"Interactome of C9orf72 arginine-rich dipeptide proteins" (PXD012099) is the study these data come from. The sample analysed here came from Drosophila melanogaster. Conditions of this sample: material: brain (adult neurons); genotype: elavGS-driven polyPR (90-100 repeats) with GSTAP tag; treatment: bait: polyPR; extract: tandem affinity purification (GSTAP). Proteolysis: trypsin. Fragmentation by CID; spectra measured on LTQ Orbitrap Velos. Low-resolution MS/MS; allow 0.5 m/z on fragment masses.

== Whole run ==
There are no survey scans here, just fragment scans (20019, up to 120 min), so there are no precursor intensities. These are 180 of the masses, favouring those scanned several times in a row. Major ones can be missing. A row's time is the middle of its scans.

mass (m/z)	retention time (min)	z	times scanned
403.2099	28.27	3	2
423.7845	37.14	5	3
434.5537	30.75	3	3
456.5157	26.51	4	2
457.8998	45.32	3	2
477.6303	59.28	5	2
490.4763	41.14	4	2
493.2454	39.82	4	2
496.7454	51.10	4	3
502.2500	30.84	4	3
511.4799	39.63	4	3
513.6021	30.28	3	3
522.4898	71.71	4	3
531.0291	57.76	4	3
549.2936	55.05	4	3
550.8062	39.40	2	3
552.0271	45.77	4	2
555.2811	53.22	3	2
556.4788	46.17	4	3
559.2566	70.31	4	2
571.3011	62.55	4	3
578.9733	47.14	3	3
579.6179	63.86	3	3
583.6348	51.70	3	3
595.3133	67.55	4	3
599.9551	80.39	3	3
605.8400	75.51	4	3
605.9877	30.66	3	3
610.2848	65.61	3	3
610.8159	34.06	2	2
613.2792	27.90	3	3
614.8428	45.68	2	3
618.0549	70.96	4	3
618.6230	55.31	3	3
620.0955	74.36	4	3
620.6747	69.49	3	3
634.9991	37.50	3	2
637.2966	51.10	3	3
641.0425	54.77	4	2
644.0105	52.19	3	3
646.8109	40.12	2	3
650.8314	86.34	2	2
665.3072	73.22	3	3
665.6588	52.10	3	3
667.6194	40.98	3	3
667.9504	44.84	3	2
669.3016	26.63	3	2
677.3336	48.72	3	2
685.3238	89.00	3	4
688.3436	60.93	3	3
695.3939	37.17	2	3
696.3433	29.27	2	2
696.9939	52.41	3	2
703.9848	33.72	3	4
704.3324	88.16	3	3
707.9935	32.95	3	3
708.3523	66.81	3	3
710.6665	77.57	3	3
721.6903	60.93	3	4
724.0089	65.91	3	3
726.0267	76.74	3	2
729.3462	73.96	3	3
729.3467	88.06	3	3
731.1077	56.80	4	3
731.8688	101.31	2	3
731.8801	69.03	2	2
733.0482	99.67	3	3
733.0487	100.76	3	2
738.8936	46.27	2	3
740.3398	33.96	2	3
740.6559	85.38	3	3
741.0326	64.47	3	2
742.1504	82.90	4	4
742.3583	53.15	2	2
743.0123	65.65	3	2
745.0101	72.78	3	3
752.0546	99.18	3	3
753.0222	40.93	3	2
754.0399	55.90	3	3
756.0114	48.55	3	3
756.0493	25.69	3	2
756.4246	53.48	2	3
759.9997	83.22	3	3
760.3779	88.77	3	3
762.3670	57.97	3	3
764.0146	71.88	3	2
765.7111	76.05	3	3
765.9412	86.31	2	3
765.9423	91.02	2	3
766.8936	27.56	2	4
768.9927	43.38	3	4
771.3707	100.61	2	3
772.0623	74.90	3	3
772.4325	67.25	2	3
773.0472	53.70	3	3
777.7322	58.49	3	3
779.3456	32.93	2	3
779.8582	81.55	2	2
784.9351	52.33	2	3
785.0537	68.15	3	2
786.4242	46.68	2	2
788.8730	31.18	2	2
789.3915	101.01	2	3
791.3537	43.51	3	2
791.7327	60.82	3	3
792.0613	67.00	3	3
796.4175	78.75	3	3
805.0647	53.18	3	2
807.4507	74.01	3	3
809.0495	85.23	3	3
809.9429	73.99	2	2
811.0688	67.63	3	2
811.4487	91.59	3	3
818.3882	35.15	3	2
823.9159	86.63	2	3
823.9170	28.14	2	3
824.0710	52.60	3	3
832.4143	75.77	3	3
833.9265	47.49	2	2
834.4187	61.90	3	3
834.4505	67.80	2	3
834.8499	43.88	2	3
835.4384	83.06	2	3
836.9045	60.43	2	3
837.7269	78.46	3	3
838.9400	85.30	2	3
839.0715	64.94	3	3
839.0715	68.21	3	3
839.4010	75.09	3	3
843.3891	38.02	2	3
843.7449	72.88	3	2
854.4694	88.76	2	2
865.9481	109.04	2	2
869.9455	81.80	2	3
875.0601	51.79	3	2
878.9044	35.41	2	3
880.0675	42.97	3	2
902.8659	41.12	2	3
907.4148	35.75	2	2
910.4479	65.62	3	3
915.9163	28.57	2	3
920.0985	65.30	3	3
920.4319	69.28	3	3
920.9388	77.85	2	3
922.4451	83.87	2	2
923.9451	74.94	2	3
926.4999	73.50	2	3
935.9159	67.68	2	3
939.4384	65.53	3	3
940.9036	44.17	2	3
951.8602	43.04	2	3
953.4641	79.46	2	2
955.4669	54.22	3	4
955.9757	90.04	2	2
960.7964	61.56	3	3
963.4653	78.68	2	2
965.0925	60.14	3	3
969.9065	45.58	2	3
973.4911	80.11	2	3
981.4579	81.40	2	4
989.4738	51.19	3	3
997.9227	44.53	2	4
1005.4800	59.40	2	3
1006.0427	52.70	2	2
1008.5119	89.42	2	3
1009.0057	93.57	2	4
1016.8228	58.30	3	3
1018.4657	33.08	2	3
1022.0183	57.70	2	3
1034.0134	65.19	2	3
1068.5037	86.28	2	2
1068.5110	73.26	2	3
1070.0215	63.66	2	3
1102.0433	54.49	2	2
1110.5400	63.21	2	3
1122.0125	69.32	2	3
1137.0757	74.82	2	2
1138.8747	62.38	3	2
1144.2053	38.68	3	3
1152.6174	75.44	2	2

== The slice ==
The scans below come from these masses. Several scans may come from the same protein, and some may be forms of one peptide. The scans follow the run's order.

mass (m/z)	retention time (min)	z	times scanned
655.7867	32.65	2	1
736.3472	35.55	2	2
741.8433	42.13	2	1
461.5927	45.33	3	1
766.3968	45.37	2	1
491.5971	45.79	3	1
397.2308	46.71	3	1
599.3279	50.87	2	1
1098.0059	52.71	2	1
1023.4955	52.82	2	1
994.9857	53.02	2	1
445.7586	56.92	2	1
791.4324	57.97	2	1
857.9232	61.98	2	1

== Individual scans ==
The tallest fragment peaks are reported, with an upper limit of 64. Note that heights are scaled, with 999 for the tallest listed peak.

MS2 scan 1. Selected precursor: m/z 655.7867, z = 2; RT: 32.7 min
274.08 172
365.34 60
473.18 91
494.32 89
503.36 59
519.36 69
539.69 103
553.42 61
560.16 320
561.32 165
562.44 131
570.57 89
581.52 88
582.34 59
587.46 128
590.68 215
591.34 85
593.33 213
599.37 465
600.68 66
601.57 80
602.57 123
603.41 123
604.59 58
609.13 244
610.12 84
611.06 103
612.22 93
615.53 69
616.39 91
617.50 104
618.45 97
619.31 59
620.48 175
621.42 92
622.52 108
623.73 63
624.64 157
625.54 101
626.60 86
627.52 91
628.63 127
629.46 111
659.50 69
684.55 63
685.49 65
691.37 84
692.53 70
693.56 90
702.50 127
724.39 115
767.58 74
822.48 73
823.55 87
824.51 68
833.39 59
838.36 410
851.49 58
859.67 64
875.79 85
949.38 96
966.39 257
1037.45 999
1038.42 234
Sequences that fit:
1. LC(+57.02)AQNDDEFAK	near certain
Identified fragments:
1037.45: y9+
599.37: y10++
838.36: y7+
966.39: y8+
609.13: y5+
1038.42: y9+ 13C
274.08: b2+
587.46: b5+
724.39: y6+
949.38: y8-NH3+
473.18: b4+
494.32: y4+
610.12: y5+ 13C
519.36: y9++
365.34: y3+

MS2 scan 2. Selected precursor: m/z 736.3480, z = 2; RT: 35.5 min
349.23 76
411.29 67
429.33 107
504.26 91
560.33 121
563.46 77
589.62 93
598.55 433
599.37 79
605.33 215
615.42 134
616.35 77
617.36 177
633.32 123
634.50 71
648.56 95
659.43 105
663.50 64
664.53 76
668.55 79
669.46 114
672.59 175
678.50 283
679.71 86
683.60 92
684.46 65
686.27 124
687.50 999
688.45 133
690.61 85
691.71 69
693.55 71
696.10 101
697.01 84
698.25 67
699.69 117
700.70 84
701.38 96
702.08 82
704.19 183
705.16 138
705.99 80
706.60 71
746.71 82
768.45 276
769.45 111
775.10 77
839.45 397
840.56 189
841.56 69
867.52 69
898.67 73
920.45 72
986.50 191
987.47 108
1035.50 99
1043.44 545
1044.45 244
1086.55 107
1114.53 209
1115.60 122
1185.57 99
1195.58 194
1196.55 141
Sequences that fit:
1. TGQAAGFAYTD(+57.02)ANK	long shot
Identified fragments:
1043.44: y9+
839.45: y7+
768.45: y6+
1044.45: y9+ 13C
605.33: y5+
1114.53: y10+
986.50: y8+
840.56: y7+ 13C
686.27: b8-H2O+ or y13++
633.32: b7+
1115.60: y10+ 13C
769.45: y6+ 13C
987.47: y8+ 13C
429.33: b5+
1185.57: y11+
504.26: y4+
867.52: b9+

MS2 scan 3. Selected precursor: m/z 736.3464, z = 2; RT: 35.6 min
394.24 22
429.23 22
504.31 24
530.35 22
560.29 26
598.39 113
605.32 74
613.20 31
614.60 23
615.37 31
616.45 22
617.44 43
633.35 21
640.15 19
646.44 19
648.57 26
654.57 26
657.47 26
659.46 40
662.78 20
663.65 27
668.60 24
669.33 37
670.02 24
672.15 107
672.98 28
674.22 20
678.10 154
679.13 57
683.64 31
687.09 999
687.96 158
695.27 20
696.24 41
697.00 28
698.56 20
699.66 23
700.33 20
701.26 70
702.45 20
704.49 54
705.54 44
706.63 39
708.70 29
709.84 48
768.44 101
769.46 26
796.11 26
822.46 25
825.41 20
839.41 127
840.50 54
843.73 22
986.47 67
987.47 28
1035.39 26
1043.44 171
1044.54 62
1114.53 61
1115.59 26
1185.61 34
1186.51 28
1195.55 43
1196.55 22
Sequences that fit:
1. TGQAAGFAYTD(+57.02)ANK	likely
Identified fragments:
1043.44: y9+
839.41: y7+
768.44: y6+
605.32: y5+
986.47: y8+
1044.54: y9+ 13C
1114.53: y10+
704.49: b8+
840.50: y7+ 13C
1185.61: y11+
615.37: b7-H2O+
1186.51: y11+ 13C
987.47: y8+ 13C
1115.59: y10+ 13C
769.46: y6+ 13C
822.46: y7-NH3+
504.31: y4+
429.23: b5+
633.35: b7+

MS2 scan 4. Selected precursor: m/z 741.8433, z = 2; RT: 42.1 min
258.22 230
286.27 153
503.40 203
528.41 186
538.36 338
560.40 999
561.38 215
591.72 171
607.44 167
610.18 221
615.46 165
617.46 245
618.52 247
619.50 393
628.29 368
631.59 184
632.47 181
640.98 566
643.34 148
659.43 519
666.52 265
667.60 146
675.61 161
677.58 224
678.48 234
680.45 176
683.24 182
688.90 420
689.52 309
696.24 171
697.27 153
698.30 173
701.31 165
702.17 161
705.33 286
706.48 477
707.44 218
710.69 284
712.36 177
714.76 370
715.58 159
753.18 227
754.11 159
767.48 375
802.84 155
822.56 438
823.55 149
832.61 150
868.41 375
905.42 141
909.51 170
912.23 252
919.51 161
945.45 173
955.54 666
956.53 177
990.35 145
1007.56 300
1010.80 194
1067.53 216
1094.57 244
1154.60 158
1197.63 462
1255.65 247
Sequences that fit:
1. D(+57.02)LGGQSTTQDFTR	long shot
2. (+57.02)-DLGGQSTTQDFTR	long shot
Identified fragments for the first candidate:
955.54: y8+
1197.63: y11+
868.41: y7+
767.48: y6+
538.36: y4+
666.52: y5+
258.22: a2+ or y2-H2O+
528.41: b5+
956.53: y8+ 13C
945.45: b9+
698.30: b7-H2O+
615.46: b6+
286.27: b2+
667.60: y5+ 13C

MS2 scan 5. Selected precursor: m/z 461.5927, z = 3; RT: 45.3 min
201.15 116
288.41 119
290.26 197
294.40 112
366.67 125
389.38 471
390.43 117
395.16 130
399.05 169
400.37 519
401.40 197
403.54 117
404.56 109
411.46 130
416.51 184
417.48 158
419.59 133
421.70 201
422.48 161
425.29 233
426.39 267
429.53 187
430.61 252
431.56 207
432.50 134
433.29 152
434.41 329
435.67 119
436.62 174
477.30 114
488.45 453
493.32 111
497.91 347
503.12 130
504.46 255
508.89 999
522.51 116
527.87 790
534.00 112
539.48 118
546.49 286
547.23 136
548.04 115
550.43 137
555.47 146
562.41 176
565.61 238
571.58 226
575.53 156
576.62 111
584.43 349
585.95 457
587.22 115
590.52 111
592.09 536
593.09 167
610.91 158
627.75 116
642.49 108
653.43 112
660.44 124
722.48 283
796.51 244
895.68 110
Sequences that fit:
1. KIAD(+57.02)VPDVVVDR	toss-up
2. (+57.02)-KIADVPDVVVDR	long shot
Identified fragments for the first candidate:
400.37: y7++
389.38: y3+
488.45: y4+
584.43: b5+
497.91: b9++
796.51: b7+
571.58: y10++
290.26: y2+
399.05: b7++
390.43: y3+ 13C
294.40: y5++
895.68: b8+

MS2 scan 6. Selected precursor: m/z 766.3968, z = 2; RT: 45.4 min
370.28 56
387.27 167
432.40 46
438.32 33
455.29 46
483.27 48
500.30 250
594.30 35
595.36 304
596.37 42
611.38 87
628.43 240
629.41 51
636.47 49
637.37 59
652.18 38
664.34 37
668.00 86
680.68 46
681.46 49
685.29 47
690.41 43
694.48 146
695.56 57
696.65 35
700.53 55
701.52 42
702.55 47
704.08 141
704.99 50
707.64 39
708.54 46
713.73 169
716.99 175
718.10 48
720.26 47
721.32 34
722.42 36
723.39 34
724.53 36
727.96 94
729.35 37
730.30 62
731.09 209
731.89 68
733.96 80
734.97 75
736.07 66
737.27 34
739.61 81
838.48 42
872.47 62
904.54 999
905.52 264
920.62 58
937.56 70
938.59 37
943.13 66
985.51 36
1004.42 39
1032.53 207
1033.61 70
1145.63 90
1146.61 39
Sequences that fit:
1. (+57.02)-SNQLQPIVYEQR	likely
Identified fragments:
904.54: y7+
595.36: y4+
905.52: y7+ 13C
500.30: b4+
628.43: b5+
1032.53: y8+
387.27: b3+
694.48: y5+
1145.63: y9+
611.38: b5-NH3+
1033.61: y8+ 13C
937.56: b8+
637.37: y10++
920.62: b8-NH3+
695.56: y5+ 13C
370.28: b3-NH3+
629.41: b5+ 13C
483.27: b4-NH3+
432.40: y3+
596.37: y4+ 13C
838.48: b7+
1146.61: y9+ 13C
938.59: b8+ 13C

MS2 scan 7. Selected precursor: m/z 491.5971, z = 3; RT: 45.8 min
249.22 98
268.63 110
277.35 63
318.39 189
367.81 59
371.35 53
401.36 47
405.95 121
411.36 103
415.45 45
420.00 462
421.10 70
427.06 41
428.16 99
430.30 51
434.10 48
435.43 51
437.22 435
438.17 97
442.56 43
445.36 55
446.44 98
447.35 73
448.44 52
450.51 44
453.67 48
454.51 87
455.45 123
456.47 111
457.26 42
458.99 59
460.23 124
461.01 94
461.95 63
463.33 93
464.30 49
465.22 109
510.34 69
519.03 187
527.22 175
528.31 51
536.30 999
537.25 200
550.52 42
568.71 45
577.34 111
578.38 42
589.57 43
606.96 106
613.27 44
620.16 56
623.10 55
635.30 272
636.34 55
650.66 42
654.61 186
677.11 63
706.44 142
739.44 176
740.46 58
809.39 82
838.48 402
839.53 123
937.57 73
Sequences that fit:
1. KIADVPDVVVDRM(+15.99)	near certain
Identified fragments:
536.30: y4+
420.00: b8++
437.22: y3+
838.48: b8+
635.30: y5+
537.25: y4+ 13C
318.39: y5++
519.03: b10++
654.61: b12++
739.44: b7+
527.22: b5+
839.53: b8+ 13C
268.63: y4++
428.16: b4+
438.17: y3+ 13C
937.57: b9+
367.81: y6++
740.46: b7+ 13C
636.34: y5+ 13C
528.31: b5+ 13C

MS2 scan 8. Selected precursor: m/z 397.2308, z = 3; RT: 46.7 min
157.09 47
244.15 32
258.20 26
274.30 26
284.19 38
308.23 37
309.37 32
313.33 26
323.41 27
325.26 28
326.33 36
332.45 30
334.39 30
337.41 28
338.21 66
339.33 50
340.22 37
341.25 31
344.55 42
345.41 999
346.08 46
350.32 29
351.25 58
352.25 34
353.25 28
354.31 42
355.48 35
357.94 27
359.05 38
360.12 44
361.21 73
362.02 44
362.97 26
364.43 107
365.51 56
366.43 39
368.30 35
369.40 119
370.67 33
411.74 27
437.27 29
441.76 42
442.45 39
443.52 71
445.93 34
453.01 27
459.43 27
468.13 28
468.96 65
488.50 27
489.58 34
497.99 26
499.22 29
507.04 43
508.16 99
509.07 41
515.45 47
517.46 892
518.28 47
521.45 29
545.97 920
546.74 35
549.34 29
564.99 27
Sequences that fit:
1. VGPNLH(+57.02)GLIGR	likely
Identified fragments:
345.41: y3+
545.97: y10++
517.46: y9++
364.43: y10+++
508.16: b10++
515.45: y5+
368.30: b4+

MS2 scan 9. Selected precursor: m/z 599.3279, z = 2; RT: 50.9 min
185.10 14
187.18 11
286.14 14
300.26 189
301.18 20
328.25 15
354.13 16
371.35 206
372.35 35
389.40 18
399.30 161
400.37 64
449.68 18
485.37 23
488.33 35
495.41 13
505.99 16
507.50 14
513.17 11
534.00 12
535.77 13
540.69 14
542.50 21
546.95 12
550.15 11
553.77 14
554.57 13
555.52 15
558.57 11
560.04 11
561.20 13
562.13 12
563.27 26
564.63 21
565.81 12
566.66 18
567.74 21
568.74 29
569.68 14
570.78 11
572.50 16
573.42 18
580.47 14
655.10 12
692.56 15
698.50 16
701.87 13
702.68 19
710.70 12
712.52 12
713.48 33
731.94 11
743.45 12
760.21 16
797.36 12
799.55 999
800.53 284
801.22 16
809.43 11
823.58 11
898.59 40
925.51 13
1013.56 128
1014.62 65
Sequences that fit:
1. IADVPDVVVDR	near certain
Identified fragments:
799.55: y7+
800.53: y7+ 13C
371.35: a4+
300.26: b3+
399.30: b4+
1013.56: y9+
1014.62: y9+ 13C
898.59: y8+
488.33: y4+

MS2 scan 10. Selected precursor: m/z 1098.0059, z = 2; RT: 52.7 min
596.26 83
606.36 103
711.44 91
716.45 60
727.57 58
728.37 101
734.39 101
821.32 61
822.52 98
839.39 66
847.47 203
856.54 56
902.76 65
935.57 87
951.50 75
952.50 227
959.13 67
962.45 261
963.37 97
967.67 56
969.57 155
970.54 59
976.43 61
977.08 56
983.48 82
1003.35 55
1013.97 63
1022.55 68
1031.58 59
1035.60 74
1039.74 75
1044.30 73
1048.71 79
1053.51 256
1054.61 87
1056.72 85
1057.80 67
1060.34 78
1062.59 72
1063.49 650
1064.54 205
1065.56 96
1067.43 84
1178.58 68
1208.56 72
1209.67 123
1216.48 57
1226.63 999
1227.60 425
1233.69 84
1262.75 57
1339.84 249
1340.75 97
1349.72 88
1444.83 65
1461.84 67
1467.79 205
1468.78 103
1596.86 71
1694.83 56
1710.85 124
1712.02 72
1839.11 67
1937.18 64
Sequences that fit:
1. NEIQNEQIYTDLQC(+57.02)NANK	near certain
Identified fragments:
1226.63: y10+
1063.49: y9+
1227.60: y10+ 13C
962.45: y8+
1339.84: y11+
952.50: b8-NH3+
1064.54: y9+ 13C
1467.79: y12+
847.47: y7+
969.57: b8+
1710.85: y14+
1209.67: y10-NH3+
606.36: y5+
1468.78: y12+ 13C
734.39: y6+
728.37: b6+
963.37: y8+ 13C
1340.75: y11+ 13C
711.44: b6-NH3+
1233.69: b10+
951.50: b8-H2O+
1712.02: y14+ 13C
1208.56: y10-H2O+
1596.86: y13+
1461.84: b12+
839.39: b7-NH3+
1444.83: b12-NH3+
716.45: y6-H2O+
970.54: b8+ 13C
967.67: y16-H2O++
856.54: b7+

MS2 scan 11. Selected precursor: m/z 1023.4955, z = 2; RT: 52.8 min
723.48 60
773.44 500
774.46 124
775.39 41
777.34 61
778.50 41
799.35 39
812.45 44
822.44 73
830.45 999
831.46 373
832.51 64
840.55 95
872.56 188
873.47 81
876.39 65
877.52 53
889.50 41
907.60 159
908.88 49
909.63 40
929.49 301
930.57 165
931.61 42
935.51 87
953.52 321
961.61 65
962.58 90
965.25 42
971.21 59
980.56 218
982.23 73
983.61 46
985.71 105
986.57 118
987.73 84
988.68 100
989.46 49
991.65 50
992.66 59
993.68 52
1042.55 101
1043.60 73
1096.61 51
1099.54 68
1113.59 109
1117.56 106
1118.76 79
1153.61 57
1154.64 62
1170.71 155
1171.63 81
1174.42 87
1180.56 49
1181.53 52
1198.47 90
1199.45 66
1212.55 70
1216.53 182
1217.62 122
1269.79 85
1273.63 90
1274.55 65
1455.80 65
Sequences that fit:
1. VSSSDDGEVQIVPASE(+57.02)LEK	long shot
2. VSSSDDGEVQIVPASELE(+57.02)K	long shot
Identified fragments for the first candidate:
830.45: y7+
831.46: y7+ 13C
929.49: y8+
1216.53: b12+
1170.71: y10+
1217.62: b12+ 13C
1117.56: b11+
1042.55: y9+
1269.79: y11+
1171.63: y10+ 13C
1118.76: b11+ 13C
1043.60: y9+ 13C
1099.54: b11-H2O+
1455.80: y13+
876.39: b9+
777.34: b8+
1153.61: y10-NH3+
812.45: y7-H2O+

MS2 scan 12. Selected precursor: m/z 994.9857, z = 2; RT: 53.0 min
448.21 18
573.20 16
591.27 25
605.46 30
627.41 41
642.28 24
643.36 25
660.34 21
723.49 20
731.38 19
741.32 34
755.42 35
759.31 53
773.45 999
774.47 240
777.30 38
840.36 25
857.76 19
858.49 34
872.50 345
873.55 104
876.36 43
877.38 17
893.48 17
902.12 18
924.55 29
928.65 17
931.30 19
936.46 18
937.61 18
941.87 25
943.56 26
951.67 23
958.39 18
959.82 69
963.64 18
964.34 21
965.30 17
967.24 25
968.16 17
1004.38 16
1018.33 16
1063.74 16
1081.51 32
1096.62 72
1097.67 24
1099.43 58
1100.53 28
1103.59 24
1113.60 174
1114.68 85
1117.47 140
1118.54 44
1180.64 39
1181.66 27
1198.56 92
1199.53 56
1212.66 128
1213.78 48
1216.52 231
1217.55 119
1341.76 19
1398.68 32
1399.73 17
Sequences that fit:
1. VSSSDDGEVQIVPASELEK	near certain
Identified fragments:
773.45: y7+
872.50: y8+
774.47: y7+ 13C
1216.52: b12+
1113.60: y10+
1117.47: b11+
1212.66: y11+
1217.55: b12+ 13C
873.55: y8+ 13C
1198.56: b12-H2O+
1114.68: y10+ 13C
1096.62: y10-NH3+
1099.43: b11-H2O+
759.31: b8-H2O+
1213.78: y11+ 13C
1118.54: b11+ 13C
876.36: b9+
777.30: b8+
755.42: y7-H2O+
1398.68: y13+
605.46: y5+
591.27: b6+
1097.67: y10-NH3+ 13C
877.38: b9+ 13C
1399.73: y13+ 13C
1004.38: b10+

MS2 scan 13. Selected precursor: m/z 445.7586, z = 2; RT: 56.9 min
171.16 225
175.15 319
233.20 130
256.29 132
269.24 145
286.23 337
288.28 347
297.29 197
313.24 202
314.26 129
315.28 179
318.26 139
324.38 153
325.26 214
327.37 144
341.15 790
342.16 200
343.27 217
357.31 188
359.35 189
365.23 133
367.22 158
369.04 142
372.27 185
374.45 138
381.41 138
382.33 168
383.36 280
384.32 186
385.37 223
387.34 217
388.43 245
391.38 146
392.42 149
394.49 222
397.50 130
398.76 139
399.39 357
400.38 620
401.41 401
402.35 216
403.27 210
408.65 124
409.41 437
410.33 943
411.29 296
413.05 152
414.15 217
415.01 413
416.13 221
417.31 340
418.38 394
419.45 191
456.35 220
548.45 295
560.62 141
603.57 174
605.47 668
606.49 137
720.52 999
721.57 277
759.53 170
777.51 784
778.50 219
Sequences that fit:
1. LGDGLFLR	near certain
Identified fragments:
720.52: y6+
777.51: y7+
605.47: y5+
288.28: y2+
417.31: y3-H2O+
286.23: b3+
175.15: y1+
548.45: y4+
721.57: y6+ 13C
171.16: b2+
456.35: b5+
778.50: y7+ 13C
343.27: b4+
325.26: b4-H2O+
759.53: y7-H2O+
606.49: y5+ 13C

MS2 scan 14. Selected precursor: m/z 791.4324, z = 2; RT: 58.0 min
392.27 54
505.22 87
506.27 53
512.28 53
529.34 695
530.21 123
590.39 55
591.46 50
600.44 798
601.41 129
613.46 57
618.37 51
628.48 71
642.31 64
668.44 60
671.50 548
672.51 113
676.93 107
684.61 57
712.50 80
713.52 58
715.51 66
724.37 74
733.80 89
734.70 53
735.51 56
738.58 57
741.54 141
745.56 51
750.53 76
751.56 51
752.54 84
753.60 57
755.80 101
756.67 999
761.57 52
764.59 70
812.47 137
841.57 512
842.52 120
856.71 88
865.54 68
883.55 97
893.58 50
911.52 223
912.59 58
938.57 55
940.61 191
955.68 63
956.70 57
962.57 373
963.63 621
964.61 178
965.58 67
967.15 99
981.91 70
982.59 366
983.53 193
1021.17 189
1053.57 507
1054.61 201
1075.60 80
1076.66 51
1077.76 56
Sequences that fit:
1. AQDDVLVAVAAPGVTR	near certain
Identified fragments:
600.44: y6+
529.34: y5+
671.50: y7+
841.57: y9+
1053.57: b11+ or y11+
982.59: b10+
911.52: b9+
983.53: b10+ 13C
940.61: y10+
741.54: b7+
812.47: b8+
601.41: y6+ 13C
530.21: y5+ 13C
842.52: y9+ 13C
672.51: y7+ 13C
883.55: a9+
752.54: y8-H2O+
724.37: b7-NH3+
642.31: b6+
912.59: b9+ 13C
512.28: b5-NH3+
893.58: b9-H2O+

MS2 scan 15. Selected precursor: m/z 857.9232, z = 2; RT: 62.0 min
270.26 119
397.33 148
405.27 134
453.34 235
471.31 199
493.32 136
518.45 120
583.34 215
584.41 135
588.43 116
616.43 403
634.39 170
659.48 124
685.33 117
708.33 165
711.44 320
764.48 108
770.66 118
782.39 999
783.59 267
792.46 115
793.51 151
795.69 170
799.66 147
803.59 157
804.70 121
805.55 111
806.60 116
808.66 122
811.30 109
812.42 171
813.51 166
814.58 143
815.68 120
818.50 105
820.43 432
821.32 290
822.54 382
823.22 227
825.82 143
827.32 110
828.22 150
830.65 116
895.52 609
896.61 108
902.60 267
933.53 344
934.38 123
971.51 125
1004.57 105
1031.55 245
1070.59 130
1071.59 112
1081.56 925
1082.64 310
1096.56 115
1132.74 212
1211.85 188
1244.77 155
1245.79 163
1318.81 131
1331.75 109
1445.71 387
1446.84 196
Sequences that fit:
1. (+57.02)-VLNSYWIAQDASYK	likely
Identified fragments:
782.39: y7+
1081.56: y9+
895.52: y8+
820.43: b6+
616.43: b5-H2O+
1445.71: y12+
933.53: b7+
711.44: y6+
1082.64: y9+ 13C
821.32: b6+ 13C
783.59: y7+ 13C
453.34: b4-H2O+
583.34: y5+
1132.74: b9+
471.31: b4+
1446.84: y12+ 13C
634.39: b5+
1244.77: y10+
397.33: y3+
1318.81: b11+
934.38: b7+ 13C
270.26: b2+
792.46: a6+
1331.75: y11+
896.61: y8+ 13C
1004.57: b8+

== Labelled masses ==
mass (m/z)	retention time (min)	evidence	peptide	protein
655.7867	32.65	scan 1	LC(+57.02)AQNDDEFAK	LP08340p (A9UNH0)
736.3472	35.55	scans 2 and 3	TGQAAGFAYTD(+57.02)ANK (uncertain)	Cyt-c-p, if the peptide is right
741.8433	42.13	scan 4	D(+57.02)LGGQSTTQDFTR (only a guess)	Idh3b, if the peptide is right
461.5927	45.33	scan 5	KIAD(+57.02)VPDVVVDR (uncertain)	SERCA, if the peptide is right
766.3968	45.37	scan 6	(+57.02)-SNQLQPIVYEQR (uncertain)	LP08340p (A9UNH0), if the peptide is right
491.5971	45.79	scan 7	KIADVPDVVVDRM(+15.99)	SERCA
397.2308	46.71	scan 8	VGPNLH(+57.02)GLIGR (uncertain)	Cyt-c-p, if the peptide is right
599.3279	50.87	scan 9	IADVPDVVVDR	SERCA
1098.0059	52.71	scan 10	NEIQNEQIYTDLQC(+57.02)NANK	LP08340p (A9UNH0)
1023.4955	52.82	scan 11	VSSSDDGEVQIVPASE(+57.02)LEK (only a guess)	LP08340p (A9UNH0), if the peptide is right
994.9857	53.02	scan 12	VSSSDDGEVQIVPASELEK	LP08340p (A9UNH0)
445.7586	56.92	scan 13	LGDGLFLR	Idh3b
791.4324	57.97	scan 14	AQDDVLVAVAAPGVTR	LP08340p (A9UNH0)
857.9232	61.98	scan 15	(+57.02)-VLNSYWIAQDASYK (uncertain)	RpL15, if the peptide is right

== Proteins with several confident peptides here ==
- Scans 1, 10, 12 and 14: 4 peptides of LP08340p (A9UNH0). These scans cover residues 387-397, 458-473, 508-526 and 621-638 of its 642 residues. Scans 6 and 11 may belong here too.
- Scans 7 and 9: 2 peptides of Isoform A of Calcium-transporting ATPase sarcoplasmic/endoplasmic reticulum type (SERCA, P22700-2). These scans cover residues 990-1002 of its 1002 residues. Scan 5 may belong here too.